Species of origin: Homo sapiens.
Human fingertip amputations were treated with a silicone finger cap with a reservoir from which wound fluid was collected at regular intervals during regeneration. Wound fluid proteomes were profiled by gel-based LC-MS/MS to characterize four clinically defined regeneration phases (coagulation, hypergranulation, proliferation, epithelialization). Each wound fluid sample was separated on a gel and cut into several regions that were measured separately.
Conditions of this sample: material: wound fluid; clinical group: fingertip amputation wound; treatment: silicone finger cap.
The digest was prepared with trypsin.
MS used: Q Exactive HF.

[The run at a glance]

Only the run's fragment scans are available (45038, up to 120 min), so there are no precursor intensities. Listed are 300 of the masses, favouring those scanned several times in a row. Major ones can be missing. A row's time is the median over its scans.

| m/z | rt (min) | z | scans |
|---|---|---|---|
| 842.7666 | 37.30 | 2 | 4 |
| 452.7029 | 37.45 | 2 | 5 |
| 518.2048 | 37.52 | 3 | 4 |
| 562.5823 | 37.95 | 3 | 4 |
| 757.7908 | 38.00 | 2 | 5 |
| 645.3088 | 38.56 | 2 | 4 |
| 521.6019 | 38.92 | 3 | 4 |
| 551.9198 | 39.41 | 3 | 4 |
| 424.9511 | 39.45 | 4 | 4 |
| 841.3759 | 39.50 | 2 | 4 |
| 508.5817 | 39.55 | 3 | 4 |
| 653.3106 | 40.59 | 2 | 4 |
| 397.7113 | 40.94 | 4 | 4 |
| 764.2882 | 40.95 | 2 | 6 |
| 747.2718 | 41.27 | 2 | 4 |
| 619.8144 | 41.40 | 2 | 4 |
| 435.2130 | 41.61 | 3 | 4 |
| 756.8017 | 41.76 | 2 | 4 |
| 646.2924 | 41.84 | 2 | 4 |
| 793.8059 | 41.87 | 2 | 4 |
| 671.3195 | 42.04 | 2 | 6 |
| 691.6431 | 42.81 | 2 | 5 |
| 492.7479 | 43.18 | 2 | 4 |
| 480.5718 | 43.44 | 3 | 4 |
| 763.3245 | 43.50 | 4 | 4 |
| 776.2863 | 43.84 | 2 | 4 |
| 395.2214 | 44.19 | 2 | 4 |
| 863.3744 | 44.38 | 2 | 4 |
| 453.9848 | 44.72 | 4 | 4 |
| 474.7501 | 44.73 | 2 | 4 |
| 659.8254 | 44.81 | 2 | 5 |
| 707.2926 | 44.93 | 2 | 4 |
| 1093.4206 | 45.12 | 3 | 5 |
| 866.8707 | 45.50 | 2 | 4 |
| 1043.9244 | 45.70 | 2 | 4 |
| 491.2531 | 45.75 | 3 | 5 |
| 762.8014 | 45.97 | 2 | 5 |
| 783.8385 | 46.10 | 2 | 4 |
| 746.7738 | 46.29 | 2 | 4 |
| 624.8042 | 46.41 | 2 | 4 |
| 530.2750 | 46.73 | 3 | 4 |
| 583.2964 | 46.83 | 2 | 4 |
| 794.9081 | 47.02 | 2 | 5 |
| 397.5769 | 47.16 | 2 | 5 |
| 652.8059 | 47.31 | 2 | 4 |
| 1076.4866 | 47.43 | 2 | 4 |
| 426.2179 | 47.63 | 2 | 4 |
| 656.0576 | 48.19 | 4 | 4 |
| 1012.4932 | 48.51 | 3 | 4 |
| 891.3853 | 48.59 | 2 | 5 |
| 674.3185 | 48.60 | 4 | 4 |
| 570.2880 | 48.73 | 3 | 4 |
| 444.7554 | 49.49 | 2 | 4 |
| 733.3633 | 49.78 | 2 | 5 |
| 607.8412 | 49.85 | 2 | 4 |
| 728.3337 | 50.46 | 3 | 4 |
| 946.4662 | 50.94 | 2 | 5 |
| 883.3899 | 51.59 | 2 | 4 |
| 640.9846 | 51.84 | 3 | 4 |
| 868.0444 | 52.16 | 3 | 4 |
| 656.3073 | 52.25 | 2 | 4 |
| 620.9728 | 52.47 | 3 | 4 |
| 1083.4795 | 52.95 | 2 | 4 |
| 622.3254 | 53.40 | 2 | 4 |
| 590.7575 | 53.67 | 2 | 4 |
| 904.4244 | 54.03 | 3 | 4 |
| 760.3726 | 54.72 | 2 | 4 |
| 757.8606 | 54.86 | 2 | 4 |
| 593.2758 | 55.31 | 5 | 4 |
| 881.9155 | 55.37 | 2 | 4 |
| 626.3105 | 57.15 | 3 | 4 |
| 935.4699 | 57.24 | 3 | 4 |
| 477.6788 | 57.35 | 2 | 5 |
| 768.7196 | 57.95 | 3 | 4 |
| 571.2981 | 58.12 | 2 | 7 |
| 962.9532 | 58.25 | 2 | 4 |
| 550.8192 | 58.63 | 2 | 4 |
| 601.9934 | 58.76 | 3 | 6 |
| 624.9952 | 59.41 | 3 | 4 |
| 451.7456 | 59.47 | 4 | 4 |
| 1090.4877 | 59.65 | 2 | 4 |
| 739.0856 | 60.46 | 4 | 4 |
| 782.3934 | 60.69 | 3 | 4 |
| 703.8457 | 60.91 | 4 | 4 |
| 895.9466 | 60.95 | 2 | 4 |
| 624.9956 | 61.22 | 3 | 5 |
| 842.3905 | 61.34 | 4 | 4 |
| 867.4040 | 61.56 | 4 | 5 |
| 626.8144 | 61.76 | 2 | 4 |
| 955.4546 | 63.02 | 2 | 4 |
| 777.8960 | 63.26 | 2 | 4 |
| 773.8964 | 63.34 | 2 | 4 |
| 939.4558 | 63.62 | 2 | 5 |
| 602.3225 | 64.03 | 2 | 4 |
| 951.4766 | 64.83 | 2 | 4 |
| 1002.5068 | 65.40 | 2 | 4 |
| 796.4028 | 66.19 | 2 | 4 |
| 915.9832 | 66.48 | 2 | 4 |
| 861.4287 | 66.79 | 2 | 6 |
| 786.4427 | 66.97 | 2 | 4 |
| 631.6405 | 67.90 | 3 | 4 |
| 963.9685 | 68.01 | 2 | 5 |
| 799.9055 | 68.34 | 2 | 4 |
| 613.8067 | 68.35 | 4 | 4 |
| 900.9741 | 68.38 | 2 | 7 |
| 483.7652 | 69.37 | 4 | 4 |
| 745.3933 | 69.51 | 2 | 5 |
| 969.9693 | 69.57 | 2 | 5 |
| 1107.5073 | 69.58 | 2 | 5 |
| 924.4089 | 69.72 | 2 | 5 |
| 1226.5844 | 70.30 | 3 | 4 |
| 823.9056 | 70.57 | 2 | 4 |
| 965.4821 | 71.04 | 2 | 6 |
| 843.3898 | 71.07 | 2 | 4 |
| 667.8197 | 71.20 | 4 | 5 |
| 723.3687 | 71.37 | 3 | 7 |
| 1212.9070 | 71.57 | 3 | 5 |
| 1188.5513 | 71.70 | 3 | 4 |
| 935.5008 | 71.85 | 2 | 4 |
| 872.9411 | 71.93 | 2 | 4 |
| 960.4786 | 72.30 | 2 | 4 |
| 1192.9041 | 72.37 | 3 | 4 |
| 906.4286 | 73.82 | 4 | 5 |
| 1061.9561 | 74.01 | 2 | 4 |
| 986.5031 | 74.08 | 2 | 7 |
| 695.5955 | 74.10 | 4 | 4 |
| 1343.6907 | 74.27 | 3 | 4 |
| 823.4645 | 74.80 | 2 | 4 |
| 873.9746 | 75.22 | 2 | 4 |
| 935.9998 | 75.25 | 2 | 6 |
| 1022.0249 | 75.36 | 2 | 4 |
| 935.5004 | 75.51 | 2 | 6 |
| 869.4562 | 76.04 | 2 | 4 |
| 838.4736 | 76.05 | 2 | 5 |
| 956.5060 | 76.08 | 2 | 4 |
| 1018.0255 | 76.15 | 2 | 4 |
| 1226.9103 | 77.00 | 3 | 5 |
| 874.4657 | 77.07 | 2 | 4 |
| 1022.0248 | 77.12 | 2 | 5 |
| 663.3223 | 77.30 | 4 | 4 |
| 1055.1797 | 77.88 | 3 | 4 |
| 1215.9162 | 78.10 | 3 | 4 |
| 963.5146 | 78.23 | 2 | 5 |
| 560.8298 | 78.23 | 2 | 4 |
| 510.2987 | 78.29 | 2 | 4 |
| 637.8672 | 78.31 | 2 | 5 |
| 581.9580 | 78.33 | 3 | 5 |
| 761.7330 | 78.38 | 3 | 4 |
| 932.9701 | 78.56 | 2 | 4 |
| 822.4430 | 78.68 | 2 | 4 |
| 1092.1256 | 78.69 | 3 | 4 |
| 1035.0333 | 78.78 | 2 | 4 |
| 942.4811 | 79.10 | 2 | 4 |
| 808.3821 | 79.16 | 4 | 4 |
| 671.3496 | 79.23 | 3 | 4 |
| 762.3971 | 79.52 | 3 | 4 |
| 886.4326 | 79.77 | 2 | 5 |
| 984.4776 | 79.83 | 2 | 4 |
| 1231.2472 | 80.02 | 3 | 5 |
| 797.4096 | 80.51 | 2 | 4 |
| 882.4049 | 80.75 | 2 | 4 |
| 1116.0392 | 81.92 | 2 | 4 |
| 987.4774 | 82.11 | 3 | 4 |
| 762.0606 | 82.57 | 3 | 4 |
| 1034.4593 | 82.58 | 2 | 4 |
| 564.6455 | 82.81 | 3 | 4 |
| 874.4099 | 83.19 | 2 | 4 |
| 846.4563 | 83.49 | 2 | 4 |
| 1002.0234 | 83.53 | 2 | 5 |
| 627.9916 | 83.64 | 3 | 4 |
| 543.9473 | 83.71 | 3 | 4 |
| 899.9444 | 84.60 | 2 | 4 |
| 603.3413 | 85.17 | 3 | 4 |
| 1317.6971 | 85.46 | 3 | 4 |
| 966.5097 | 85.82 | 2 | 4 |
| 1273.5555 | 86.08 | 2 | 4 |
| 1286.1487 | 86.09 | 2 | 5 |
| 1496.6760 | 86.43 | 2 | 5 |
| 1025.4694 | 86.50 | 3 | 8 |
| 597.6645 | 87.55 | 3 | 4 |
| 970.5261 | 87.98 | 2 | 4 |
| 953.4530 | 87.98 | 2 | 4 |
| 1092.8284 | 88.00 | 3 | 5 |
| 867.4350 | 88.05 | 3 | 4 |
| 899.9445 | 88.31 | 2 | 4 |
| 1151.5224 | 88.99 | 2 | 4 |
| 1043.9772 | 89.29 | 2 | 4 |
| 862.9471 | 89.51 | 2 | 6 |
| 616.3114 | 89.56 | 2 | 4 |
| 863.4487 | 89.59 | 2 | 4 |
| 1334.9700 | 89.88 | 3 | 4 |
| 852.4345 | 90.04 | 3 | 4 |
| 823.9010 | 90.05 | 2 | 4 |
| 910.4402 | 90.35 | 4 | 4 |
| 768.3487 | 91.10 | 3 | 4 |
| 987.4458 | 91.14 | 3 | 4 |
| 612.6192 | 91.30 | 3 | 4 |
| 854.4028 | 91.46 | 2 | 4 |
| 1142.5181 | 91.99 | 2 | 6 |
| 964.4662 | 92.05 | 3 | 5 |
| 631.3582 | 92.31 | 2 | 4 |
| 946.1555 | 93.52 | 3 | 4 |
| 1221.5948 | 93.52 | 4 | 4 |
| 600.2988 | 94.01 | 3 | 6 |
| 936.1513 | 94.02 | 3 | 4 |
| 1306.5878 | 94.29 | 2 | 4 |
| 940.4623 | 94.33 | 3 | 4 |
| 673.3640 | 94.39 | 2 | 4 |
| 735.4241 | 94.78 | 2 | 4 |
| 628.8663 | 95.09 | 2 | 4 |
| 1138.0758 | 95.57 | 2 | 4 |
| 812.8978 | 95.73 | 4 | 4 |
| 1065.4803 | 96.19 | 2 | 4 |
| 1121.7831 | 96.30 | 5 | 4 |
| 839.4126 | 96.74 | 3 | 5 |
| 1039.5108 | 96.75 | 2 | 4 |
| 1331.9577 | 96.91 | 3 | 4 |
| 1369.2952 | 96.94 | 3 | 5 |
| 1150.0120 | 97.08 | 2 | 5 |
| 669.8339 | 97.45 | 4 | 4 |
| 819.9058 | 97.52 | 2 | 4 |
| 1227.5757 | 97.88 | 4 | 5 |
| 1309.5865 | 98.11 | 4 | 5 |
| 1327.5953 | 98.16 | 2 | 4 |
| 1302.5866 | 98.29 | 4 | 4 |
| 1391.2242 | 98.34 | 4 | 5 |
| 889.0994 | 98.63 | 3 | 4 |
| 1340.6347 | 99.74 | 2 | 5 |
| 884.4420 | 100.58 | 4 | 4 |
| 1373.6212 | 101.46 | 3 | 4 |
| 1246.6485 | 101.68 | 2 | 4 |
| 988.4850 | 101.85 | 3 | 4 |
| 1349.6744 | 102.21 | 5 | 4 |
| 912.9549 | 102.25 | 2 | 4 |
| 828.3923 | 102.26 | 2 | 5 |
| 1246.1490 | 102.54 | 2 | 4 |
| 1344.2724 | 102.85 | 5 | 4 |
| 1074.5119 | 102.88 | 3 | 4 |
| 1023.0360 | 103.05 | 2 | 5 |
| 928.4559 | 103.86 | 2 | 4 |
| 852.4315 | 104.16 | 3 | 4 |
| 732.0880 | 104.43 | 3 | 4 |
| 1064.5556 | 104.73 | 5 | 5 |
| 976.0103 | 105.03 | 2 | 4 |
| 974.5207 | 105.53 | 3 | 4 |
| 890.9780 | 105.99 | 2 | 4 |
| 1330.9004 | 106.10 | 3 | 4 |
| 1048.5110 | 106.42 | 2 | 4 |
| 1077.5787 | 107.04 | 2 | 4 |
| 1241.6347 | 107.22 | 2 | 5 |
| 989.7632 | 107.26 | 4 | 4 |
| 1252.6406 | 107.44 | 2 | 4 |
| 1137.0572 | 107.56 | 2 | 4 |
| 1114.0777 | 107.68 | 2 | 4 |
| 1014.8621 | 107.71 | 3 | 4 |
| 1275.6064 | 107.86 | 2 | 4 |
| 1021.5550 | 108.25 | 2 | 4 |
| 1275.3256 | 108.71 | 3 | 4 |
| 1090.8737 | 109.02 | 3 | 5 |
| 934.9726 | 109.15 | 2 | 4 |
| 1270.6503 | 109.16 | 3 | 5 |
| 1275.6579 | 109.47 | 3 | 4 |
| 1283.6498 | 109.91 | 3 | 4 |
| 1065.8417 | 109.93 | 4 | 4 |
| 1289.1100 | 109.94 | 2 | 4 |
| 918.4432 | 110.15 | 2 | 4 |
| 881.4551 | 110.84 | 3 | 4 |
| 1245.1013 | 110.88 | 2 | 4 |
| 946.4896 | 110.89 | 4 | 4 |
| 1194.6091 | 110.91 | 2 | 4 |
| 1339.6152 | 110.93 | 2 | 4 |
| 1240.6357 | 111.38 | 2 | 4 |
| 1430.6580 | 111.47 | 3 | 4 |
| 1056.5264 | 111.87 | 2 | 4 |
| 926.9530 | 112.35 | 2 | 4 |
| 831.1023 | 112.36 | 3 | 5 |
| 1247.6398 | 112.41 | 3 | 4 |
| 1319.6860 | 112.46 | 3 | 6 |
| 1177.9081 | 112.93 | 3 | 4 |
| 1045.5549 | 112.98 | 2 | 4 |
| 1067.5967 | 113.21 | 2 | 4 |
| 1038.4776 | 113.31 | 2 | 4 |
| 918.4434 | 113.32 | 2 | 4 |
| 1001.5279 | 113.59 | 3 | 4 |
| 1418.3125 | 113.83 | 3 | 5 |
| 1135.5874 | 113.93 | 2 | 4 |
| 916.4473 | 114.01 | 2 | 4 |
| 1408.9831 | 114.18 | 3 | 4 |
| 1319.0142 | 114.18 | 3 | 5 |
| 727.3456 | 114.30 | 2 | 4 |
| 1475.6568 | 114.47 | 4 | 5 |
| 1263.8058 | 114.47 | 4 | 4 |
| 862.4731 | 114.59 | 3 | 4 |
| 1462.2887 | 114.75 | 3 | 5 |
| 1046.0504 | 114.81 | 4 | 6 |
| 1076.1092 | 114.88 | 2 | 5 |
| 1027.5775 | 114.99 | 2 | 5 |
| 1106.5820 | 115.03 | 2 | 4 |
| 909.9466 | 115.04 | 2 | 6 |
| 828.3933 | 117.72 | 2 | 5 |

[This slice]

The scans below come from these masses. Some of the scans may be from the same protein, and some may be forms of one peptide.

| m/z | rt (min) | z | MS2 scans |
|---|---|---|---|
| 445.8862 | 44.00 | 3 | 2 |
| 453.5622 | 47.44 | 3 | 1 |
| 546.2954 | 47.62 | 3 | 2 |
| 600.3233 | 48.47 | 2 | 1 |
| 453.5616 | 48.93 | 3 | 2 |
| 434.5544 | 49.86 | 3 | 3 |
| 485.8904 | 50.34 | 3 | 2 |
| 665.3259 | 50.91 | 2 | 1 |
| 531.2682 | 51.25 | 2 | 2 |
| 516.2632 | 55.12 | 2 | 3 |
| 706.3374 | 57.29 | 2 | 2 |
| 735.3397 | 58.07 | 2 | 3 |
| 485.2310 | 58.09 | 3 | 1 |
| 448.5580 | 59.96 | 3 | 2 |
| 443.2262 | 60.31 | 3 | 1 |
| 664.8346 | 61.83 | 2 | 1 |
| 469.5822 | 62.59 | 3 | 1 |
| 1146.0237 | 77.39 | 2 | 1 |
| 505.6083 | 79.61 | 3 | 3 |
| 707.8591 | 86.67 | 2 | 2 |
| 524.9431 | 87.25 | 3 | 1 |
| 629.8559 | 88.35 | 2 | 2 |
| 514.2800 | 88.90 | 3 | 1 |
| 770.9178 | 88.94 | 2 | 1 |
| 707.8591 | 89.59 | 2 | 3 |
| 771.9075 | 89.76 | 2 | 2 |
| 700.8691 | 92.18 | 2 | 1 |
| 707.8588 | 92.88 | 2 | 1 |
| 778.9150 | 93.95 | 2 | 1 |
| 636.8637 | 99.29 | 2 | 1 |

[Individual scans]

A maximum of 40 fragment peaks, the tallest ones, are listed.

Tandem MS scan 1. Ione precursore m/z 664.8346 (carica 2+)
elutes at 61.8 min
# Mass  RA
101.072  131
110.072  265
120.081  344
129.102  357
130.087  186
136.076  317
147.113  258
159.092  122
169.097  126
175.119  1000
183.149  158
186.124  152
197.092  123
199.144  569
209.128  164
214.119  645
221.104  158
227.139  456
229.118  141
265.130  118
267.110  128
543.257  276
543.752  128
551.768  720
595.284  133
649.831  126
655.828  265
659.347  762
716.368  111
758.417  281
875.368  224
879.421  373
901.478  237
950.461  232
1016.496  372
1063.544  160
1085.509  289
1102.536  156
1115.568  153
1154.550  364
Ion assignments: y(1) +R 175.119 | y(9) 1102.536 | y(9)++ 551.768 | y(10)++ +S 595.284 | b(2) +(+26)-LS 227.139 | b(10) 1154.550 | y(7)-NH3 875.368 | y(9)-NH3 1085.509 | y(9)-NH3++ 543.257 | b(2)-H2O 209.128 | a(2) 199.144 | precursor-H2O++ 655.828
Best candidate: (+26)-LSPLGEEMRDR (prob. 0.35)
From: Apolipoprotein A-I (APOA1, P02647), if the peptide is right

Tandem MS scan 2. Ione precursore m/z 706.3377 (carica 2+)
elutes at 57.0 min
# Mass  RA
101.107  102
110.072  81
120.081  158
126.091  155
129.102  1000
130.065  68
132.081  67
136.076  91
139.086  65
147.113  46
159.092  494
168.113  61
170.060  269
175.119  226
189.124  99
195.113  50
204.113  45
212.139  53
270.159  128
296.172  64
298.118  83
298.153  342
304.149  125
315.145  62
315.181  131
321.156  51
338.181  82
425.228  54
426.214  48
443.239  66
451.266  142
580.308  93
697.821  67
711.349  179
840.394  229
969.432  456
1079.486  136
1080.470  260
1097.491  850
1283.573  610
Ion assignments: y(1) +R 175.119 | y(2) +Y 338.181 | y(3) +L 451.266 | y(4) +E 580.308 | y(5) +M 711.349 | y(6) +E 840.394 | y(7) +E 969.432 | y(8) +Q 1097.491 | y(9) +W 1283.573 | b(2) +KW 315.181 | b(3) +Q 443.239 | y(2)-NH3 321.156 | y(8)-H2O 1079.486 | y(8)-NH3 1080.470 | b(2)-NH3 298.153 | b(3)-H2O 425.228 | b(3)-NH3 426.214 | a(1) 101.107 | precursor-NH3++ 697.821 | internal WQ 315.145 | immonium Y 136.076 | immonium W 159.092
Best candidate: KWQEEMELYR (prob. 0.99)
From: Apolipoprotein A-I (APOA1, P02647)

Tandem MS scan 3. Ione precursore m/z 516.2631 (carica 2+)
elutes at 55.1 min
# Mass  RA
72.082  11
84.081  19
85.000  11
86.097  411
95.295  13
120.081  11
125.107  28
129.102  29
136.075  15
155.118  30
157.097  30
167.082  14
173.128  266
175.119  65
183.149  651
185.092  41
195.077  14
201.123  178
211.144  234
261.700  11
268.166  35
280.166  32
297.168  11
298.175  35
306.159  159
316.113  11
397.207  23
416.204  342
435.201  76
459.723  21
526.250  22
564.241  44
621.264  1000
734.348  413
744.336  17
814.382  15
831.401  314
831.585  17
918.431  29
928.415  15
Ion assignments: y(1) +R 175.119 | y(2) +M 306.159 | y(3) +E 435.201 | y(4) +E 564.241 | y(5) +G 621.264 | y(6) +L 734.348 | y(7) +P 831.401 | y(7)++ 416.204 | y(8) +S 918.431 | y(8)++ 459.723 | b(2) +LS 201.123 | b(3) +P 298.175 | y(7)-NH3 814.382 | b(3)-H2O 280.166 | a(2) 173.128 | internal SP-CO 157.097 | internal SP-H2O 167.082 | internal PL-CO 183.149 | internal SP 185.092 | internal PL 211.144 | internal PLG 268.166 | internal GEE 316.113 | internal PLGE 397.207 | internal PLGEE 526.250 | immonium L/I 86.097
Best candidate: LSPLGEEMR (prob. 0.99)
From: Apolipoprotein A-I (APOA1, P02647)

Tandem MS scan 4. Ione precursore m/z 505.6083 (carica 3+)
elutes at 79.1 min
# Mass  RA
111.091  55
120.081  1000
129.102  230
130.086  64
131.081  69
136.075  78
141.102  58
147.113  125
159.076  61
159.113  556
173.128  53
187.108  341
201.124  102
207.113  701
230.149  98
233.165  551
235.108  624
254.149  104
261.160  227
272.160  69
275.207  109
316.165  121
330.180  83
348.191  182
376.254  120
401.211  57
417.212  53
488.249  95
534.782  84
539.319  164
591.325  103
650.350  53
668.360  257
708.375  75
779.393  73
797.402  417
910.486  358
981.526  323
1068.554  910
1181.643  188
Ion assignments: y(1) +K 147.113 | y(2) +K 275.207 | y(3) +T 376.254 | y(4) +Y 539.319 | y(5) +E 668.360 | y(6) +E 797.402 | y(7) +L 910.486 | y(8) +A 981.526 | y(9) +S 1068.554 | y(9)++ 534.782 | y(10) +L 1181.643 | y(10)++ 591.325 | y(12)++ +SF 708.375 | b(2) +VS 187.108 | y(1)-H2O 129.102 | y(1)-NH3 130.086 | y(4)-H2O++ 261.160 | y(5)-H2O 650.350 | y(6)-H2O 779.393 | b(3)-H2O 316.165 | a(2) 159.113 | internal SA-CO 131.081 | internal SA 159.076 | internal LS-CO 173.128 | internal LS 201.124 | internal SF-CO 207.113 | internal TK 230.149 | internal SF 235.108 | internal LSA-H2O 254.149 | internal LSA 272.160 | internal SFL-H2O 330.180 | internal SFL 348.191 | immonium F 120.081 | immonium Y 136.075
Best candidate: VSFLSALEEYTKK (prob. 0.99)
From: Apolipoprotein A-I (APOA1, P02647)

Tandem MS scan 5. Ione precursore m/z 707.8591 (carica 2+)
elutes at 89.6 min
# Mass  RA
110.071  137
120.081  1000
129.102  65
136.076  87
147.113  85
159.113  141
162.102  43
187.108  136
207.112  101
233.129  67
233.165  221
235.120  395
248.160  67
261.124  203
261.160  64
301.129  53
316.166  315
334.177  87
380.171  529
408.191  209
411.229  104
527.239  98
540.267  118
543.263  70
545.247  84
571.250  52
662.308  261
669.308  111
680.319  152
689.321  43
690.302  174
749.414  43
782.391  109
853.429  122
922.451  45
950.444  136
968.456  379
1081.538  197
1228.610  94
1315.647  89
Compared with scan 4, this peptide measures about 100.10 Da lighter. Recurring here: scan 4's b(2) and y(1). Shifted by that mass: scan 4's y(9) to 968.456 (y(8) here), y(10) to 1081.538 (y(9) here).
Ion assignments: y(1) +K 147.113 | y(2) +T 248.160 | y(3) +Y 411.229 | y(4) +E 540.267 | y(5) +E 669.308 | y(6) +L 782.391 | y(7) +A 853.429 | y(8) +S(fo) 968.456 | y(9) +L 1081.538 | y(10) +F 1228.610 | y(11) +S 1315.647 | b(2) +VS 187.108 | b(3) +F 334.177 | y(1)-H2O 129.102 | y(8)-H2O 950.444 | b(3)-H2O 316.166 | a(2) 159.113 | internal FL-CO 233.165 | internal FL 261.160 | immonium F 120.081 | immonium Y 136.076
Best candidate: VSFLS(fo)ALEEYTK (prob. 0.90)
From: Apolipoprotein A-I (APOA1, P02647)

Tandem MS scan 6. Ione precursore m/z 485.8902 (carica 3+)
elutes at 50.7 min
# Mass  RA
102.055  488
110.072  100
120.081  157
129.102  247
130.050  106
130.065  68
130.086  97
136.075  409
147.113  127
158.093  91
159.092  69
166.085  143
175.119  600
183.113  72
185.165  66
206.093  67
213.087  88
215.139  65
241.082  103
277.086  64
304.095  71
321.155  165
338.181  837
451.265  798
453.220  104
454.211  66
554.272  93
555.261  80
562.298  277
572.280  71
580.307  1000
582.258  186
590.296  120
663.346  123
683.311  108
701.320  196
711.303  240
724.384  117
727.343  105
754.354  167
Relative to scan 2, this peptide measures about 43.99 Da heavier. Recurring here: scan 2's y(1), y(2), y(3) and y(4).
Ion assignments: y(1) +R 175.119 | y(2) +Y 338.181 | y(3) +L 451.265 | y(4) +E 580.307 | y(5) +M(ox) 727.343 | y(1)-NH3 158.093 | y(2)-NH3 321.155 | y(4)-H2O 562.298 | y(5)-CH4SO 663.346 | b(3)-H2O 453.220 | b(3)-NH3 454.211 | b(5)-H2O 711.303 | a(1) 129.102 | internal EM(ox) 277.086 | immonium E 102.055 | immonium Y 136.075 | immonium W 159.092
Best candidate: (fo)-KWQEEM(ox)ELYR (prob. 0.60); alternatively K(fo)WQEEM(ox)ELYR (prob. 0.20)
The doubt is over which residue is modified.
From: Apolipoprotein A-I (APOA1, P02647), if the peptide is right

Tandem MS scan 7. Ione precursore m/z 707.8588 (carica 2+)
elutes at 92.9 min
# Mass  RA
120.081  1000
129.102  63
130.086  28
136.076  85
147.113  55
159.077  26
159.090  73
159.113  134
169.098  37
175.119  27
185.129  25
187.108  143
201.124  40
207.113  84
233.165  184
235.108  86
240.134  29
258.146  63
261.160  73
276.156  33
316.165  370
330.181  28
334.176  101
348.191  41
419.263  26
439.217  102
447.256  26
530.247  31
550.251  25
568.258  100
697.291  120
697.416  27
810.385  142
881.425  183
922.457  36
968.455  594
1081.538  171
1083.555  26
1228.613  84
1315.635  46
Same precursor as scan 5, but 3 min later. A modification may sit on another residue here, which would move the fragments between the two sites. The peaks in common include that scan's b(2), b(3), y(1), y(8), y(9), y(10) and y(11).
Ion assignments: y(1) +K 147.113 | y(2) +T(fo) 276.156 | y(3) +Y 439.217 | y(4) +E 568.258 | y(6) +LE 810.385 | y(7) +A 881.425 | y(8) +S 968.455 | y(9) +L 1081.538 | y(10) +F 1228.613 | y(11) +S 1315.635 | b(2) +VS 187.108 | b(3) +F 334.176 | b(4) +L 447.256 | y(1)-H2O 129.102 | y(1)-NH3 130.086 | y(2)-H2O 258.146 | y(4)-H2O 550.251 | b(2)-H2O 169.098 | b(3)-H2O 316.165 | a(2) 159.113 | a(4) 419.263 | internal SA 159.077 | internal AL 185.129 | internal LS 201.124 | internal SF-CO 207.113 | internal FL-CO 233.165 | internal SF 235.108 | internal FL 261.160 | internal SFL-H2O 330.181 | internal SFL 348.191 | immonium F 120.081 | immonium Y 136.076
Best candidate: VSFLSALEEYT(fo)K (prob. 0.90)
From: Apolipoprotein A-I (APOA1, P02647)

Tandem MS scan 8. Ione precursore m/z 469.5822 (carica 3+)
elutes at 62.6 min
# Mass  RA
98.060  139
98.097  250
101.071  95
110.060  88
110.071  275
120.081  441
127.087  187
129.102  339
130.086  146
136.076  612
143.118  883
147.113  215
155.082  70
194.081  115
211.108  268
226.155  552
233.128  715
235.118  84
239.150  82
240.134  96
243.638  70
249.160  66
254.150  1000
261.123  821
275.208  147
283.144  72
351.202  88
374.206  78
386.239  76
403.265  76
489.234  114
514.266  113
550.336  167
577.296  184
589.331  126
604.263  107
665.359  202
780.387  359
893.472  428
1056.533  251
Ion assignments: y(1) +K 147.113 | y(2) +K 275.208 | y(3) +Q 403.265 | y(4) +F 550.336 | y(5) +D 665.359 | y(6) +D 780.387 | y(7) +L 893.472 | y(8) +Y 1056.533 | y(9)++ +P 577.296 | b(2) +(+26)-VQ 254.150 | b(3) +P 351.202 | b(4) +Y 514.266 | y(1)-H2O 129.102 | y(1)-NH3 130.086 | y(3)-NH3 386.239 | a(1) 98.097 | a(2) 226.155 | internal PY-CO 233.128 | internal PY 261.123 | internal PYL 374.206 | internal PYLD 489.234 | internal PYLDD 604.263 | immonium Q 101.071 | immonium F 120.081 | immonium Y 136.076
Best candidate: (+26)-VQPYLDDFQKK (prob. 0.85)
From: Apolipoprotein A-I (APOA1, P02647)

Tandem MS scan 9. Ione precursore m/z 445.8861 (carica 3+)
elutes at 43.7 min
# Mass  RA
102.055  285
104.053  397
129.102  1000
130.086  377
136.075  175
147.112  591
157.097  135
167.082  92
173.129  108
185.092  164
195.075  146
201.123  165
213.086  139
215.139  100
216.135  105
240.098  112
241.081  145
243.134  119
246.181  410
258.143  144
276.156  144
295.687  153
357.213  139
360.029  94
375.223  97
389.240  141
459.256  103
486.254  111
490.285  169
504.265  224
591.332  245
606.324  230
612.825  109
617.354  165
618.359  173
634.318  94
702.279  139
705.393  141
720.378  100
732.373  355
Ion assignments: y(1) +K 147.112 | y(2) +V 246.181 | y(3) +E 375.223 | y(4) +E 504.265 | y(5) +L 617.354 | y(6) +D 732.373 | y(1)-H2O 129.102 | y(1)-NH3 130.086 | y(3)-H2O 357.213 | y(4)-H2O 486.254 | b(2)-H2O 240.098 | b(2)-NH3 241.081 | b(6)-NH3 702.279 | internal LE-CO 215.139 | internal SK 216.135 | internal LE 243.134 | immonium E 102.055 | immonium M 104.053
Best candidate: QEMSKDLEEVK (prob. 0.99)
From: Apolipoprotein A-I (APOA1, P02647)

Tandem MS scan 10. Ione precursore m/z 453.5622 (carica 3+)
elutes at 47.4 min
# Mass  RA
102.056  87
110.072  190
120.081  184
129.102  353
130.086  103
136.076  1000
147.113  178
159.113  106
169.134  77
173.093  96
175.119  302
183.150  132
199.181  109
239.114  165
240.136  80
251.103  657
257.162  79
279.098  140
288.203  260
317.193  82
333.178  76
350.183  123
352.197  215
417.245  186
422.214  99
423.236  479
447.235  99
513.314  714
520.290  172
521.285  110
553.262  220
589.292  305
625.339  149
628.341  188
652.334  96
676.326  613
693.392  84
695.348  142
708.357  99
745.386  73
Ion assignments: y(1) +R 175.119 | y(2) +L 288.203 | y(3) +E 417.245 | y(4) +D(cam) 589.292 | y(5) +S 676.326 | b(2) +TH 239.114 | b(3) +L 352.197 | b(4) +A 423.236 | b(5) +P 520.290 | b(6)-H2O++ 333.178 | internal YS 251.103 | immonium E 102.056 | immonium H 110.072 | immonium Y 136.076
Best candidate: THLAPYSD(cam)ELR (prob. 0.70)
From: Apolipoprotein A-I (APOA1, P02647), if the peptide is right

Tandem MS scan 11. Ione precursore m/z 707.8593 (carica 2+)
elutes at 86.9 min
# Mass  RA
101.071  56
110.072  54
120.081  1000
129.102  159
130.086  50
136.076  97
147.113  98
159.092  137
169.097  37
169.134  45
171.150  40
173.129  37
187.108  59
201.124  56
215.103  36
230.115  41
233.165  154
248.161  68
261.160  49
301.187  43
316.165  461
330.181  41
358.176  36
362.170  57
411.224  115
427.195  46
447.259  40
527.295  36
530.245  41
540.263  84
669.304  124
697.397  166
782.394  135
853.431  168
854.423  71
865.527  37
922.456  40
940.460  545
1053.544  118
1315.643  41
The same precursor as scan 5, but 3 min earlier. A modification may sit on another residue here, which would move the fragments between the two sites. Recurring here: scan 5's y(1), y(2), y(3), y(4), y(5), y(6), y(7) and y(11).
Ion assignments: y(1) +K 147.113 | y(2) +T 248.161 | y(3) +Y 411.224 | y(4) +E 540.263 | y(5) +E 669.304 | y(6) +L 782.394 | y(7) +A 853.431 | y(8) +S 940.460 | y(9) +L 1053.544 | y(11) +S(fo)F 1315.643 | b(2) +VS(fo) 215.103 | b(3) +F 362.170 | y(1)-H2O 129.102 | y(1)-NH3 130.086 | y(8)-H2O 922.456 | a(2) 187.108 | internal LS-CO 173.129 | internal LS 201.124 | internal FL-CO 233.165 | internal FL 261.160 | immonium F 120.081 | immonium Y 136.076
Best candidate: VS(fo)FLSALEEYTK (prob. 0.60); alternatively (fo)-VSFLSALEEYTK (prob. 0.05)
The doubt is over which residue is modified.
From: Apolipoprotein A-I (APOA1, P02647), if the peptide is right

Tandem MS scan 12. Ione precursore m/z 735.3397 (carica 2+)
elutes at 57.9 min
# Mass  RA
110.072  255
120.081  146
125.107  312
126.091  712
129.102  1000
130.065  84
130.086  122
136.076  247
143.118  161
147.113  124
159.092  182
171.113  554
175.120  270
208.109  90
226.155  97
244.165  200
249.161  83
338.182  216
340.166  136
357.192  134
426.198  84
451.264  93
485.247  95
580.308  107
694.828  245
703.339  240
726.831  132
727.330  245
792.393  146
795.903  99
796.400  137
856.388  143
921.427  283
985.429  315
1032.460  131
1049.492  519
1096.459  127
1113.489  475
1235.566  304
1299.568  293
Against scan 2, this peptide measures about 58.00 Da heavier. Recurring here: that scan's y(1), y(2), y(3) and y(4).
Ion assignments: y(1) +R 175.120 | y(2) +Y 338.182 | y(3) +L 451.264 | y(4) +E 580.308 | y(6) +EM(ox) 856.388 | y(7) +E 985.429 | y(8) +Q 1113.489 | y(9) +W 1299.568 | b(1) +(ac)-K 171.113 | b(2) +W 357.192 | b(3) +Q 485.247 | y(6)-CH4SO 792.393 | y(7)-CH4SO 921.427 | y(8)-CH4SO 1049.492 | y(8)-NH3 1096.459 | y(9)-CH4SO 1235.566 | b(2)-NH3 340.166 | a(1) 143.118 | precursor-CH4SO++ 703.339 | precursor-NH3++ 726.831 | immonium Y 136.076 | immonium W 159.092
Best candidate: (ac)-KWQEEM(ox)ELYR (prob. 0.80); alternatively K(ac)WQEEM(ox)ELYR (prob. 0.05)
The doubt is over which residue is modified.
From: Apolipoprotein A-I (APOA1, P02647)

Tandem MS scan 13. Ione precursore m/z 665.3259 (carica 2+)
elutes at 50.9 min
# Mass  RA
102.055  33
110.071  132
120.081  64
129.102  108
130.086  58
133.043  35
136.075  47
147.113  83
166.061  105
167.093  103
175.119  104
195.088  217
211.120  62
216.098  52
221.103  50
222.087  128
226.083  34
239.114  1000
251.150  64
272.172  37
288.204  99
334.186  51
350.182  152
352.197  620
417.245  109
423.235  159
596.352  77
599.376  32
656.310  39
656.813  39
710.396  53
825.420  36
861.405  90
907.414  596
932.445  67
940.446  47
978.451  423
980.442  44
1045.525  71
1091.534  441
Ion assignments: y(1) +R 175.119 | y(2) +L 288.204 | y(3) +E 417.245 | y(7) 907.414 | y(8) +A 978.451 | y(9) +L 1091.534 | b(2) +TH 239.114 | b(3) +L 352.197 | b(4) +A 423.235 | b(2)-H2O 221.103 | b(3)-H2O 334.186 | a(2) 211.120 | precursor-NH3++ 656.813 | internal HL 251.150 | immonium E 102.055 | immonium H 110.071 | immonium Y 136.075
Best candidate: THLAPYS(fo)DELR (prob. 0.85)
From: Apolipoprotein A-I (APOA1, P02647)

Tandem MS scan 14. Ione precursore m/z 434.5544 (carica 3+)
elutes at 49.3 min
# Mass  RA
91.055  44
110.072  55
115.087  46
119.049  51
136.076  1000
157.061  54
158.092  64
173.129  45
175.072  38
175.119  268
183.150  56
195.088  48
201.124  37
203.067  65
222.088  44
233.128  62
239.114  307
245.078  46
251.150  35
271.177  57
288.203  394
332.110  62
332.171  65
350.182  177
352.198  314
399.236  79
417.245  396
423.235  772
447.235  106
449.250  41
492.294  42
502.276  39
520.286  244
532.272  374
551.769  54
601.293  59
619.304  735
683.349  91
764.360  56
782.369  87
Against scan 13, this peptide measures about 28.00 Da lighter. Recurring here: scan 13's b(2), b(3), b(4), y(1), y(2) and y(3).
Ion assignments: y(1) +R 175.119 | y(2) +L 288.203 | y(3) +E 417.245 | y(4) +D 532.272 | y(5) +S 619.304 | y(6) +Y 782.369 | b(2) +TH 239.114 | b(3) +L 352.198 | b(4) +A 423.235 | b(5) +P 520.286 | b(6) +Y 683.349 | y(1)-NH3 158.092 | y(2)-NH3 271.177 | y(3)-H2O 399.236 | y(5)-H2O 601.293 | y(6)-H2O 764.360 | b(5)-H2O 502.276 | a(5) 492.294 | internal SD-CO 175.072 | internal SD 203.067 | internal DE 245.078 | internal HL 251.150 | internal SDE 332.110 | immonium H 110.072 | immonium Y 136.076
Best candidate: THLAPYSDELR (prob. 0.99)
From: Apolipoprotein A-I (APOA1, P02647)

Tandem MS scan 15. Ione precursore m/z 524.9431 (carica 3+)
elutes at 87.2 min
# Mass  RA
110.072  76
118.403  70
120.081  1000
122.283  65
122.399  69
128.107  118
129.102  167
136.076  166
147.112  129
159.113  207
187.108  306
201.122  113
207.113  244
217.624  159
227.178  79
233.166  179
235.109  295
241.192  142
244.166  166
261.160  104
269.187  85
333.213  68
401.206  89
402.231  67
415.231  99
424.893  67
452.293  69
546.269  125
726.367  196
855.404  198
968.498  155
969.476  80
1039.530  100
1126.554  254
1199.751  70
Compared with scan 4, this peptide measures about 58.00 Da heavier. Recurring here: scan 4's b(2) and y(1). Moved by the same mass: scan 4's y(2) to 333.213, y(5) to 726.367, y(6) to 855.404, y(7) to 968.498, y(8) to 1039.530.
Ion assignments: y(1) +K 147.112 | y(2) +K(cm) 333.213 | y(5) +EYT 726.367 | y(6) +E 855.404 | y(7) +L 968.498 | y(8) +A 1039.530 | y(9) +S 1126.554 | b(2) +VS 187.108 | y(1)-H2O 129.102 | a(2) 159.113 | internal LS 201.122 | internal SF-CO 207.113 | internal FL-CO 233.166 | internal SF 235.109 | internal FL 261.160 | immonium F 120.081 | immonium Y 136.076
Best candidate: VSFLSALEEYTK(cm)K (prob. 0.75)
From: Apolipoprotein A-I (APOA1, P02647), if the peptide is right

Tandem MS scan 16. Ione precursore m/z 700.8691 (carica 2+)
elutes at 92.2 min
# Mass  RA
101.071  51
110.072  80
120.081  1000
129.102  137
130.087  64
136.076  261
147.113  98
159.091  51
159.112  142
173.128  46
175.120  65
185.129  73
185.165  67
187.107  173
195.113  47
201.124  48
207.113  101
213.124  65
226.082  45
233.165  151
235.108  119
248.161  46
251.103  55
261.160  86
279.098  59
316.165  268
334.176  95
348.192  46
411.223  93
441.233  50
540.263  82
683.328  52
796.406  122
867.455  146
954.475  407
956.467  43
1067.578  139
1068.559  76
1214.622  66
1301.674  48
Against scan 7, this peptide measures about 13.98 Da lighter. Shared peaks include scan 7's b(2), b(3) and y(1). Moved by the same mass: scan 7's y(6) to 796.406, y(7) to 867.455, y(8) to 954.475, y(9) to 1067.578, y(10) to 1214.622.
Ion assignments: y(1) +K 147.113 | y(2) +T 248.161 | y(3) +Y 411.223 | y(4) +E 540.263 | y(5) +E(me) 683.328 | y(6) +L 796.406 | y(7) +A 867.455 | y(8) +S 954.475 | y(9) +L 1067.578 | y(10) +F 1214.622 | y(11) +S 1301.674 | b(2) +VS 187.107 | b(3) +F 334.176 | y(1)-H2O 129.102 | y(1)-NH3 130.087 | b(3)-H2O 316.165 | a(2) 159.112 | internal LS-CO 173.128 | internal AL 185.129 | internal LS 201.124 | internal SF-CO 207.113 | internal FL-CO 233.165 | internal SF 235.108 | internal FL 261.160 | internal SFL 348.192 | immonium F 120.081 | immonium Y 136.076
Best candidate: VSFLSALE(me)EYTK (prob. 0.85); alternatively VSFLSALEE(me)YTK (prob. 0.05)
The doubt is over which residue is modified.
From: Apolipoprotein A-I (APOA1, P02647)

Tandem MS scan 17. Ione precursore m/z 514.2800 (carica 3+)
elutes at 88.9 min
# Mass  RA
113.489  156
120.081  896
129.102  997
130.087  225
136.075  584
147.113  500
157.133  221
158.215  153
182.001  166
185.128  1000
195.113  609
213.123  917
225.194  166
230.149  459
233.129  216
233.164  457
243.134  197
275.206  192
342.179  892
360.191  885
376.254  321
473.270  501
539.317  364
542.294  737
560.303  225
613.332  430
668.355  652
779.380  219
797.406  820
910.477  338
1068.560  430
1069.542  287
Compared with scan 4, the neutral mass is about 26.02 Da heavier. Recurring here: scan 4's y(1), y(2), y(3), y(4), y(5), y(6), y(7) and y(9). Shifted by that mass: scan 4's b(2) to 213.123.
Ion assignments: y(1) +K 147.113 | y(2) +K 275.206 | y(3) +T 376.254 | y(4) +Y 539.317 | y(5) +E 668.355 | y(6) +E 797.406 | y(7) +L 910.477 | y(9) +SA 1068.560 | b(2) +(+26)-VS 213.123 | b(3) +F 360.191 | b(4) +L 473.270 | b(5) +S 560.303 | y(1)-H2O 129.102 | y(1)-NH3 130.087 | y(6)-H2O 779.380 | b(2)-H2O 195.113 | b(3)-H2O 342.179 | b(5)-H2O 542.294 | b(6)-H2O 613.332 | a(2) 185.128 | internal TK 230.149 | internal LE 243.134 | immonium F 120.081 | immonium Y 136.075
Best candidate: (+26)-VSFLSALEEYTKK (prob. 0.90)
From: Apolipoprotein A-I (APOA1, P02647)

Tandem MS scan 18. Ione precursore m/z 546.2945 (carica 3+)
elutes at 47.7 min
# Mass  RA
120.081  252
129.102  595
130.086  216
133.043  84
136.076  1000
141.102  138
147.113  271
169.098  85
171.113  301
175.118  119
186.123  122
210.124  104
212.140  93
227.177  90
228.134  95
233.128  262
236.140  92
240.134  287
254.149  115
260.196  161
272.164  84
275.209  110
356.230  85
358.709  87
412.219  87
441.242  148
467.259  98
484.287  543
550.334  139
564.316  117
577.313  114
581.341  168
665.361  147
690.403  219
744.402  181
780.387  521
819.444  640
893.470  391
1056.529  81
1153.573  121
Against scan 8, this peptide measures about 230.14 Da heavier. Shared peaks include scan 8's y(1), y(2), y(4), y(5), y(6), y(7) and y(8). Moved by the same mass: scan 8's b(2) to 484.287 (b(4) here), b(3) to 581.341 (b(5) here), b(4) to 744.402 (b(6) here).
Ion assignments: y(1) +K 147.113 | y(2) +K 275.209 | y(4) +FQ 550.334 | y(5) +D 665.361 | y(6) +D 780.387 | y(7) +L 893.470 | y(8) +Y 1056.529 | b(3) +(cam)-AKV 356.230 | b(4) +Q 484.287 | b(5) +P 581.341 | b(6) +Y 744.402 | y(1)-H2O 129.102 | y(1)-NH3 130.086 | b(2)-NH3 240.134 | b(2)-H2O++ 120.081 | b(4)-NH3 467.259 | b(5)-NH3 564.316 | internal VQ 228.134 | immonium Y 136.076
Best candidate: (cam)-AKVQPYLDDFQKK (prob. 0.60); alternatively AK(cam)VQPYLDDFQKK (prob. 0.15)
The doubt is over which residue is modified.
From: Apolipoprotein A-I (APOA1, P02647), if the peptide is right

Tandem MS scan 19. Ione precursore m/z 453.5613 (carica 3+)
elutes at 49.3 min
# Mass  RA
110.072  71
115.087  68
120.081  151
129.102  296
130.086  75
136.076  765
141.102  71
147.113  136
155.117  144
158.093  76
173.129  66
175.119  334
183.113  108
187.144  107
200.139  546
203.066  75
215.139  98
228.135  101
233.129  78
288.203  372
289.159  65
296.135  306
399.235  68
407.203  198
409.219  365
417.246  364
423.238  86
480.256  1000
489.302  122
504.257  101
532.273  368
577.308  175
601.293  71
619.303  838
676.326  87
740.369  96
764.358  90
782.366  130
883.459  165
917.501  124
Relative to scan 14, this peptide measures about 57.02 Da heavier. Shared peaks include scan 14's y(1), y(2), y(3), y(4), y(5) and y(6). Moved by the same mass: scan 14's b(2) to 296.135, b(3) to 409.219, b(4) to 480.256, b(5) to 577.308, b(6) to 740.369.
Ion assignments: y(1) +R 175.119 | y(2) +L 288.203 | y(3) +E 417.246 | y(4) +D 532.273 | y(5) +S 619.303 | y(6) +Y 782.366 | b(2) +(cam)-TH 296.135 | b(3) +L 409.219 | b(4) +A 480.256 | b(5) +P 577.308 | b(5)++ 289.159 | b(6) +Y 740.369 | y(1)-NH3 158.093 | y(3)-H2O 399.235 | y(5)-H2O 601.293 | y(6)-H2O 764.358 | internal SD 203.066 | immonium H 110.072 | immonium Y 136.076
Best candidate: (cam)-THLAPYSDELR (prob. 0.55); alternatively TH(cam)LAPYSDELR (prob. 0.20)
The doubt is over which residue is modified.
From: Apolipoprotein A-I (APOA1, P02647), if the peptide is right

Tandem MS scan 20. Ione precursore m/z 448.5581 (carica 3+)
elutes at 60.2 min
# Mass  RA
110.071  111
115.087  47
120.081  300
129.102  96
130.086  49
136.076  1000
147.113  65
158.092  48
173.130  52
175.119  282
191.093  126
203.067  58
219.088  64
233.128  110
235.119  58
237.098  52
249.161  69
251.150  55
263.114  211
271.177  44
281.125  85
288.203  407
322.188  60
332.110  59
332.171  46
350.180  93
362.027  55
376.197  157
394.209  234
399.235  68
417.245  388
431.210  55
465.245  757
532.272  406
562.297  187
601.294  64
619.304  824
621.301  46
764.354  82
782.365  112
Relative to scan 14, the neutral mass is about 42.01 Da heavier. The peaks in common include that scan's y(1), y(2), y(3), y(4), y(5) and y(6). Shifted by that mass: that scan's b(2) to 281.125, b(3) to 394.209, b(4) to 465.245, b(5) to 562.297.
Ion assignments: y(1) +R 175.119 | y(2) +L 288.203 | y(3) +E 417.245 | y(4) +D 532.272 | y(5) +S 619.304 | y(6) +Y 782.365 | b(2) +(ac)-TH 281.125 | b(3) +L 394.209 | b(4) +A 465.245 | b(4)++ 233.128 | b(5) +P 562.297 | y(1)-NH3 158.092 | y(2)-NH3 271.177 | y(3)-H2O 399.235 | y(5)-H2O 601.294 | y(6)-H2O 764.354 | y(7)-H2O++ 431.210 | b(2)-H2O 263.114 | b(3)-H2O 376.197 | internal SD 203.067 | internal HL 251.150 | internal HLA 322.188 | internal SDE 332.110 | immonium H 110.071 | immonium Y 136.076
Best candidate: (ac)-THLAPYSDELR (prob. 0.90)
From: Apolipoprotein A-I (APOA1, P02647)

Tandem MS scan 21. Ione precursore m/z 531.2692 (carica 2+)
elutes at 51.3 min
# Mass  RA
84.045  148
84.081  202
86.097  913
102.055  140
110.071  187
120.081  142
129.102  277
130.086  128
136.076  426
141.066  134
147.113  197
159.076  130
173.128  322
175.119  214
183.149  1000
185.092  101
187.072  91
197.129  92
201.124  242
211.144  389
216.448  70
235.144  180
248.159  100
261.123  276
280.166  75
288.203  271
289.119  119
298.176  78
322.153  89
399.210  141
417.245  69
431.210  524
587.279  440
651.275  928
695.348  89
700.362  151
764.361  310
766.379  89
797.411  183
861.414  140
Ion assignments: y(1) +R 175.119 | y(2) +M(ox) 322.153 | y(5) +GE(me)E 651.275 | y(6) +L 764.361 | y(7) +P 861.414 | y(7)++ 431.210 | b(2) +LS 201.124 | b(3) +P 298.176 | y(4)-NH3++ 289.119 | y(5)-CH4SO 587.279 | y(6)-CH4SO 700.362 | y(7)-CH4SO 797.411 | y(7)-CH4SO++ 399.210 | b(3)-H2O 280.166 | a(2) 173.128 | internal PL-CO 183.149 | internal SP 185.092 | internal PL 211.144 | immonium E-H2O 84.045 | immonium L/I 86.097 | immonium E 102.055
Best candidate: LSPLGE(me)EM(ox)R (prob. 0.45); alternatively LSPLGEE(me)M(ox)R (prob. 0.40)
The doubt is over which residue is modified.
From: Apolipoprotein A-I (APOA1, P02647)

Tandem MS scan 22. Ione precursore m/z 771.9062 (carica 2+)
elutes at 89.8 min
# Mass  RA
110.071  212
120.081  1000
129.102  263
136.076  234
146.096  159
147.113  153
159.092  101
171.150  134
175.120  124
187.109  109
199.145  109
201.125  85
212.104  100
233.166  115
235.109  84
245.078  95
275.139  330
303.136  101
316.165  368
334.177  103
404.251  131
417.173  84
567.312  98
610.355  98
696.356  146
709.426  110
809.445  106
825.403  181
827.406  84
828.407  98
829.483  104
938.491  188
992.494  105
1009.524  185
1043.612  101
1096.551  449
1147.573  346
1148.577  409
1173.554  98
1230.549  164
Ion assignments: y(1) +K 147.113 | y(3) +T(fo)K 404.251 | y(4) +Y 567.312 | y(5) +E 696.356 | y(6) +E 825.403 | y(7) +L 938.491 | y(8) +A 1009.524 | y(9) +S 1096.551 | b(2) +VS 187.109 | b(3) +F 334.177 | y(1)-H2O 129.102 | y(8)-NH3 992.494 | b(3)-H2O 316.165 | internal LS 201.125 | internal SF 235.109 | immonium F 120.081 | immonium Y 136.076
Best candidate: VSFLSALEEYT(fo)KK (prob. 0.50); alternatively VSFLSALEEYTK(fo)K (prob. 0.40)
The doubt is over which residue is modified.
From: Apolipoprotein A-I (APOA1, P02647)

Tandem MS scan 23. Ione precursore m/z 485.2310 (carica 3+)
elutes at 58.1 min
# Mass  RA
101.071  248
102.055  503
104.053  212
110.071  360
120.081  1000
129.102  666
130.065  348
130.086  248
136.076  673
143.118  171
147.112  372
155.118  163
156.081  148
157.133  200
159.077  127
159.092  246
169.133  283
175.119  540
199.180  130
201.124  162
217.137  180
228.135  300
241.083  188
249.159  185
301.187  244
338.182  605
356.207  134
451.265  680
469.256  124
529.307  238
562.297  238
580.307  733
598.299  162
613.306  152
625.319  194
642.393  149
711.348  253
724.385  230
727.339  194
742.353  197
Relative to scan 2, the neutral mass is about 42.01 Da heavier. The peaks in common include scan 2's y(1), y(2), y(3) and y(4).
Ion assignments: y(1) +R 175.119 | y(2) +Y 338.182 | y(3) +L 451.265 | y(4) +E 580.307 | b(1) +(+26)-K 155.118 | b(3) +WQ 469.256 | b(4) +E 598.299 | b(5) +E 727.339 | y(4)-H2O 562.297 | immonium Q 101.071 | immonium E 102.055 | immonium M 104.053 | immonium Y 136.076 | immonium W 159.092
Best candidate: (+26)-KWQEEM(ox)ELYR (prob. 0.80)
From: Apolipoprotein A-I (APOA1, P02647), if the peptide is right

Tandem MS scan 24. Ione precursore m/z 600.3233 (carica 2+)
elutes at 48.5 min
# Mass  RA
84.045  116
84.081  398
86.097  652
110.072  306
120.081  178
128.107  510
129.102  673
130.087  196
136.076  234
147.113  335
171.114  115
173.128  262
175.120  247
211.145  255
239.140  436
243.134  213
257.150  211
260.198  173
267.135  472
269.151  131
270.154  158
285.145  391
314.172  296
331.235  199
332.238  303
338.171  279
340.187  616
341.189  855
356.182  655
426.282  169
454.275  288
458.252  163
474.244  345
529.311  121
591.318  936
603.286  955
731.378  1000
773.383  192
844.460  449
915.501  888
Ion assignments: y(1) +R 175.120 | y(5) 474.244 | y(6) +E 603.286 | y(7) +K 731.378 | y(8) +L 844.460 | y(9) +A 915.501 | y(9)++ 458.252 | b(2) +(ac)-LE 285.145 | b(3) +A 356.182 | b(2)-H2O 267.135 | b(3)-H2O 338.171 | a(1) 128.107 | a(2) 257.150 | precursor-H2O++ 591.318 | internal EAL 314.172 | immonium E-H2O 84.045 | immonium K-NH3 84.081 | immonium L/I 86.097
Best candidate: (ac)-LEALKENGGAR (prob. 0.75)
From: Apolipoprotein A-I (APOA1, P02647), if the peptide is right

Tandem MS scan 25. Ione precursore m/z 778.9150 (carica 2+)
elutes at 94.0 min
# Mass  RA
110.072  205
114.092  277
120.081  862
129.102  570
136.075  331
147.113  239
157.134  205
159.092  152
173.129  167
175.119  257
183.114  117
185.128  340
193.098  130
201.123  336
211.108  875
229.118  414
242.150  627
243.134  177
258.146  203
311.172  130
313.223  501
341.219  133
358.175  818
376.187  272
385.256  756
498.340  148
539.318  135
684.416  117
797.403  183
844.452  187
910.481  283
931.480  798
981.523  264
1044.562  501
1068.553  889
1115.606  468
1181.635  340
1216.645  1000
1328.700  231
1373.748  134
Against scan 4, this peptide measures about 42.01 Da heavier. Shared peaks include scan 4's y(1), y(4), y(6), y(7), y(8), y(9) and y(10). Moved by the same mass: that scan's b(2) to 229.118.
Ion assignments: y(1) +K 147.113 | y(4) +YTK 539.318 | y(6) +EE 797.403 | y(7) +L 910.481 | y(8) +A 981.523 | y(9) +S 1068.553 | y(10) +L 1181.635 | y(11) +F 1328.700 | b(2) +(ac)-VS 229.118 | b(3) +F 376.187 | y(1)-H2O 129.102 | b(2)-H2O 211.108 | b(3)-H2O 358.175 | a(1) 114.092 | a(2) 201.123 | internal AL-CO 157.134 | internal AL 185.128 | internal LE 243.134 | immonium F 120.081 | immonium Y 136.075
Best candidate: (ac)-VSFLSALEEYTKK (prob. 0.70)
From: Apolipoprotein A-I (APOA1, P02647), if the peptide is right

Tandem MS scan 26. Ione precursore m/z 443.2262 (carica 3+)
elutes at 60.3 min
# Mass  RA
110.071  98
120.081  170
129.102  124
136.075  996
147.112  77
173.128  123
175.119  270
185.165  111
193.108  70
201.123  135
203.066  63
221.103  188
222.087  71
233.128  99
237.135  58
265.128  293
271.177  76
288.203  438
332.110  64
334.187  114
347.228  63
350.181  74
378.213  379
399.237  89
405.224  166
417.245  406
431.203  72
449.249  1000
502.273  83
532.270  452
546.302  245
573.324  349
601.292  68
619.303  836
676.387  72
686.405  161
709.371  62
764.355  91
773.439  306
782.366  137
Against scan 14, this peptide measures about 26.02 Da heavier. Recurring here: scan 14's y(1), y(2), y(3), y(4), y(5) and y(6). Moved by the same mass: that scan's b(2) to 265.128, b(3) to 378.213, b(4) to 449.249, b(5) to 546.302, b(6) to 709.371.
Ion assignments: y(1) +R 175.119 | y(2) +L 288.203 | y(3) +E 417.245 | y(4) +D 532.270 | y(5) +S 619.303 | y(6) +Y 782.366 | b(2) +(+26)-TH 265.128 | b(3) +L 378.213 | b(4) +A 449.249 | b(5) +P 546.302 | b(6) +Y 709.371 | y(2)-NH3 271.177 | y(3)-H2O 399.237 | y(5)-H2O 601.292 | y(6)-H2O 764.355 | a(2) 237.135 | internal SD 203.066 | internal SDE 332.110 | immonium H 110.071 | immonium Y 136.075
Best candidate: (+26)-THLAPYSDELR (prob. 0.90)
From: Apolipoprotein A-I (APOA1, P02647)

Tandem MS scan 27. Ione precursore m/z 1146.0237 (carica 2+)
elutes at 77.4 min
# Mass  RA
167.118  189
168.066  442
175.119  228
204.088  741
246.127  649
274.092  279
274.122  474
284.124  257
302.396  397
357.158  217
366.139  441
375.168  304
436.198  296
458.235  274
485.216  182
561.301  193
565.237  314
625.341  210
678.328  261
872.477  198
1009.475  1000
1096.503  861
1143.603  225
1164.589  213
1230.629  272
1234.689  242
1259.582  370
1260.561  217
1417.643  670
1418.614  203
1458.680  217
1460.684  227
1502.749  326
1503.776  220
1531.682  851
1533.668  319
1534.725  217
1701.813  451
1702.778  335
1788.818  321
Ion assignments: y(1) +R 175.119 | y(3) +TC(cam) 436.198 | y(4) +E 565.237 | y(5) +L 678.328 | y(8) +PFS 1009.475 | y(9) +S 1096.503 | y(10) +Y 1259.582 | y(12) +GT 1417.643 | y(13) +N 1531.682 | y(15) +GI 1701.813 | y(16) +S 1788.818 | b(2) +C(cam)L 274.122 | b(3) +T 375.168 | b(3)-H2O 357.158 | b(4)-H2O 485.216 | a(2) 246.127
Best candidate: C(cam)LTQSGINGTYSPFSLETC(cam)R (prob. 0.99)
From: Grancalcin (GCA, P28676)

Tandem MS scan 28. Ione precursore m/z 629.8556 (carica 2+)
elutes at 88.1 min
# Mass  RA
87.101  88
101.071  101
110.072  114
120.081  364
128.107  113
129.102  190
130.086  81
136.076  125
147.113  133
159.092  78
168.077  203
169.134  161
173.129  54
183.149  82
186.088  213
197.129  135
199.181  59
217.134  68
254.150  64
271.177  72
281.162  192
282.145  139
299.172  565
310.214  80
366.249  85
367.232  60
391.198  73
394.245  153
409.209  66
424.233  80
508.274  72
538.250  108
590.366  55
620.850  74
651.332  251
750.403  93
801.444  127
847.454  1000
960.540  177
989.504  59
Ion assignments: y(1) +K 147.113 | y(3) +S(fo)F 409.209 | y(4) +E 538.250 | y(5) +L 651.332 | y(6) +V 750.403 | y(7) +P 847.454 | y(7)++ 424.233 | y(8) +L 960.540 | b(2) +QG 186.088 | b(3) +L 299.172 | y(1)-H2O 129.102 | y(1)-NH3 130.086 | y(3)-H2O 391.198 | b(2)-H2O 168.077 | b(3)-H2O 281.162 | b(3)-NH3 282.145 | b(4)-H2O 394.245 | b(6)-H2O 590.366 | a(1) 101.071 | a(3) 271.177 | precursor-H2O++ 620.850 | internal PV-CO 169.134 | internal PV 197.129 | internal LPV 310.214 | immonium F 120.081
Best candidate: QGLLPVLES(fo)FK (prob. 0.90)
From: Apolipoprotein A-I (APOA1, P02647)

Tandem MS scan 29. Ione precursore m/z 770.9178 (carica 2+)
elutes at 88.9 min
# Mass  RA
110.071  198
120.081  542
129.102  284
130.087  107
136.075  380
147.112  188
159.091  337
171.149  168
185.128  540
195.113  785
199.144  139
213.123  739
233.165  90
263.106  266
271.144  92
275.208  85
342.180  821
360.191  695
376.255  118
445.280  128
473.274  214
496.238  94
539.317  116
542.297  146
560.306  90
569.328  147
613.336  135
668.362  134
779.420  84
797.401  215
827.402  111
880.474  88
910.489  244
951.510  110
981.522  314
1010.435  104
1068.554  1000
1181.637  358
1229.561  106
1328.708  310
The same neutral mass as scan 17, at another charge and at about the same time. The peaks in common include that scan's y(1), y(2), y(3), y(4), y(5), y(6), y(7) and y(9).
Ion assignments: y(1) +K 147.112 | y(2) +K 275.208 | y(3) +T 376.255 | y(4) +Y 539.317 | y(5) +E 668.362 | y(6) +E 797.401 | y(7) +L 910.489 | y(8) +A 981.522 | y(9) +S 1068.554 | y(10) +L 1181.637 | y(11) +F 1328.708 | b(2) +(+26)-VS 213.123 | b(3) +F 360.191 | b(4) +L 473.274 | b(5) +S 560.306 | y(1)-H2O 129.102 | y(1)-NH3 130.087 | b(2)-H2O 195.113 | b(3)-H2O 342.180 | b(5)-H2O 542.297 | b(6)-H2O 613.336 | a(2) 185.128 | a(4) 445.280 | immonium F 120.081 | immonium Y 136.075
Best candidate: (+26)-VSFLSALEEYTKK (prob. 0.90)
From: Apolipoprotein A-I (APOA1, P02647)

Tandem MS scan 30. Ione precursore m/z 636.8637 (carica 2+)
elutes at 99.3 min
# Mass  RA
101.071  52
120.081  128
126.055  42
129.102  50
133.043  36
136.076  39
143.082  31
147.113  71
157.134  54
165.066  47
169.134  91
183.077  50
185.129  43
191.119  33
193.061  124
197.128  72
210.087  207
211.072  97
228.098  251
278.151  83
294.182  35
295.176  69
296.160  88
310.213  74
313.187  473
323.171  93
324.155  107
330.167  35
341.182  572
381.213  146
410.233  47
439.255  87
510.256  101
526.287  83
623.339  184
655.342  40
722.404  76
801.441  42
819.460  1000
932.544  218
Ion assignments: y(1) +K 147.113 | y(2) +F 294.182 | y(3) +S 381.213 | y(4) +E 510.256 | y(5) +L 623.339 | y(6) +V 722.404 | y(7) +P 819.460 | y(7)++ 410.233 | y(8) +L 932.544 | b(2) +(ac)-QG 228.098 | b(3) +L 341.182 | y(1)-H2O 129.102 | b(2)-H2O 210.087 | b(2)-NH3 211.072 | b(3)-H2O 323.171 | b(3)-NH3 324.155 | a(1) 143.082 | a(3) 313.187 | internal PV-CO 169.134 | internal PV 197.128 | internal LPV 310.213 | internal LES 330.167 | internal PVLE 439.255 | internal PVLES 526.287 | immonium Q 101.071 | immonium F 120.081
Best candidate: (ac)-QGLLPVLESFK (prob. 0.65)
From: Apolipoprotein A-I (APOA1, P02647), if the peptide is right

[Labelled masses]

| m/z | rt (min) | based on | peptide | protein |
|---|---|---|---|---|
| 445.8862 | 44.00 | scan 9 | QEMSKDLEEVK | APOA1 |
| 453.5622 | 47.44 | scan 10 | THLAPYSD(cam)ELR (uncertain) | APOA1, if the peptide is right |
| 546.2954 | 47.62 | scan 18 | (cam)-AKVQPYLDDFQKK (uncertain) | APOA1, if the peptide is right |
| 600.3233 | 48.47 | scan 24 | (ac)-LEALKENGGAR (uncertain) | APOA1, if the peptide is right |
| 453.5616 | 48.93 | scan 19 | (cam)-THLAPYSDELR (uncertain) | APOA1, if the peptide is right |
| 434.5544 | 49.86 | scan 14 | THLAPYSDELR | APOA1 |
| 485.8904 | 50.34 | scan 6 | (fo)-KWQEEM(ox)ELYR (uncertain) | APOA1, if the peptide is right |
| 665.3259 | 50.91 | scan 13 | THLAPYS(fo)DELR | APOA1 |
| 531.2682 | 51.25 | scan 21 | LSPLGE(me)EM(ox)R (site uncertain) | APOA1 |
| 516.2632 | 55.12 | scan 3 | LSPLGEEMR | APOA1 |
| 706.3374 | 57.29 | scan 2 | KWQEEMELYR | APOA1 |
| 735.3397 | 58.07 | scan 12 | (ac)-KWQEEM(ox)ELYR (site uncertain) | APOA1 |
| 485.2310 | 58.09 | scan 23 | (+26)-KWQEEM(ox)ELYR (uncertain) | APOA1, if the peptide is right |
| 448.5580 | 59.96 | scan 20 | (ac)-THLAPYSDELR | APOA1 |
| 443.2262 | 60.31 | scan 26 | (+26)-THLAPYSDELR | APOA1 |
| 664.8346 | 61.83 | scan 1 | (+26)-LSPLGEEMRDR (only a guess) | APOA1, if the peptide is right |
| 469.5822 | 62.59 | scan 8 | (+26)-VQPYLDDFQKK | APOA1 |
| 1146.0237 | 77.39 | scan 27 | C(cam)LTQSGINGTYSPFSLETC(cam)R | GCA |
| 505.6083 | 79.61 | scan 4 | VSFLSALEEYTKK | APOA1 |
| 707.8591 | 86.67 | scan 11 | VS(fo)FLSALEEYTK (uncertain) | APOA1, if the peptide is right |
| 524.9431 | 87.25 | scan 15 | VSFLSALEEYTK(cm)K (uncertain) | APOA1, if the peptide is right |
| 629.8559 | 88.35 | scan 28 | QGLLPVLES(fo)FK | APOA1 |
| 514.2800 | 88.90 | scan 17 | (+26)-VSFLSALEEYTKK | APOA1 |
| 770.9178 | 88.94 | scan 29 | (+26)-VSFLSALEEYTKK | APOA1 |
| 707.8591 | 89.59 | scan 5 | VSFLS(fo)ALEEYTK | APOA1 |
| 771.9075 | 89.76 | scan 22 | VSFLSALEEYT(fo)KK (site uncertain) | APOA1 |
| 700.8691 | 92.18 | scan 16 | VSFLSALE(me)EYTK (site uncertain) | APOA1 |
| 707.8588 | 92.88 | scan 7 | VSFLSALEEYT(fo)K | APOA1 |
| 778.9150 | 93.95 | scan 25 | (ac)-VSFLSALEEYTKK (uncertain) | APOA1, if the peptide is right |
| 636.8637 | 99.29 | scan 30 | (ac)-QGLLPVLESFK (uncertain) | APOA1, if the peptide is right |

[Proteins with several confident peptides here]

- Scans 2, 3, 4, 5, 7, 8, 9, 12, 13, 14, 16, 17, 20, 21, 22, 26, 28 and 29: 8 peptides of Apolipoprotein A-I (APOA1, P02647). These scans cover residues 108-118, 121-140, 165-173, 185-195 and 240-263 of its 267 residues. Scans 1, 6, 10, 11, 15, 18, 19, 23, 24, 25 and 30 may belong here too.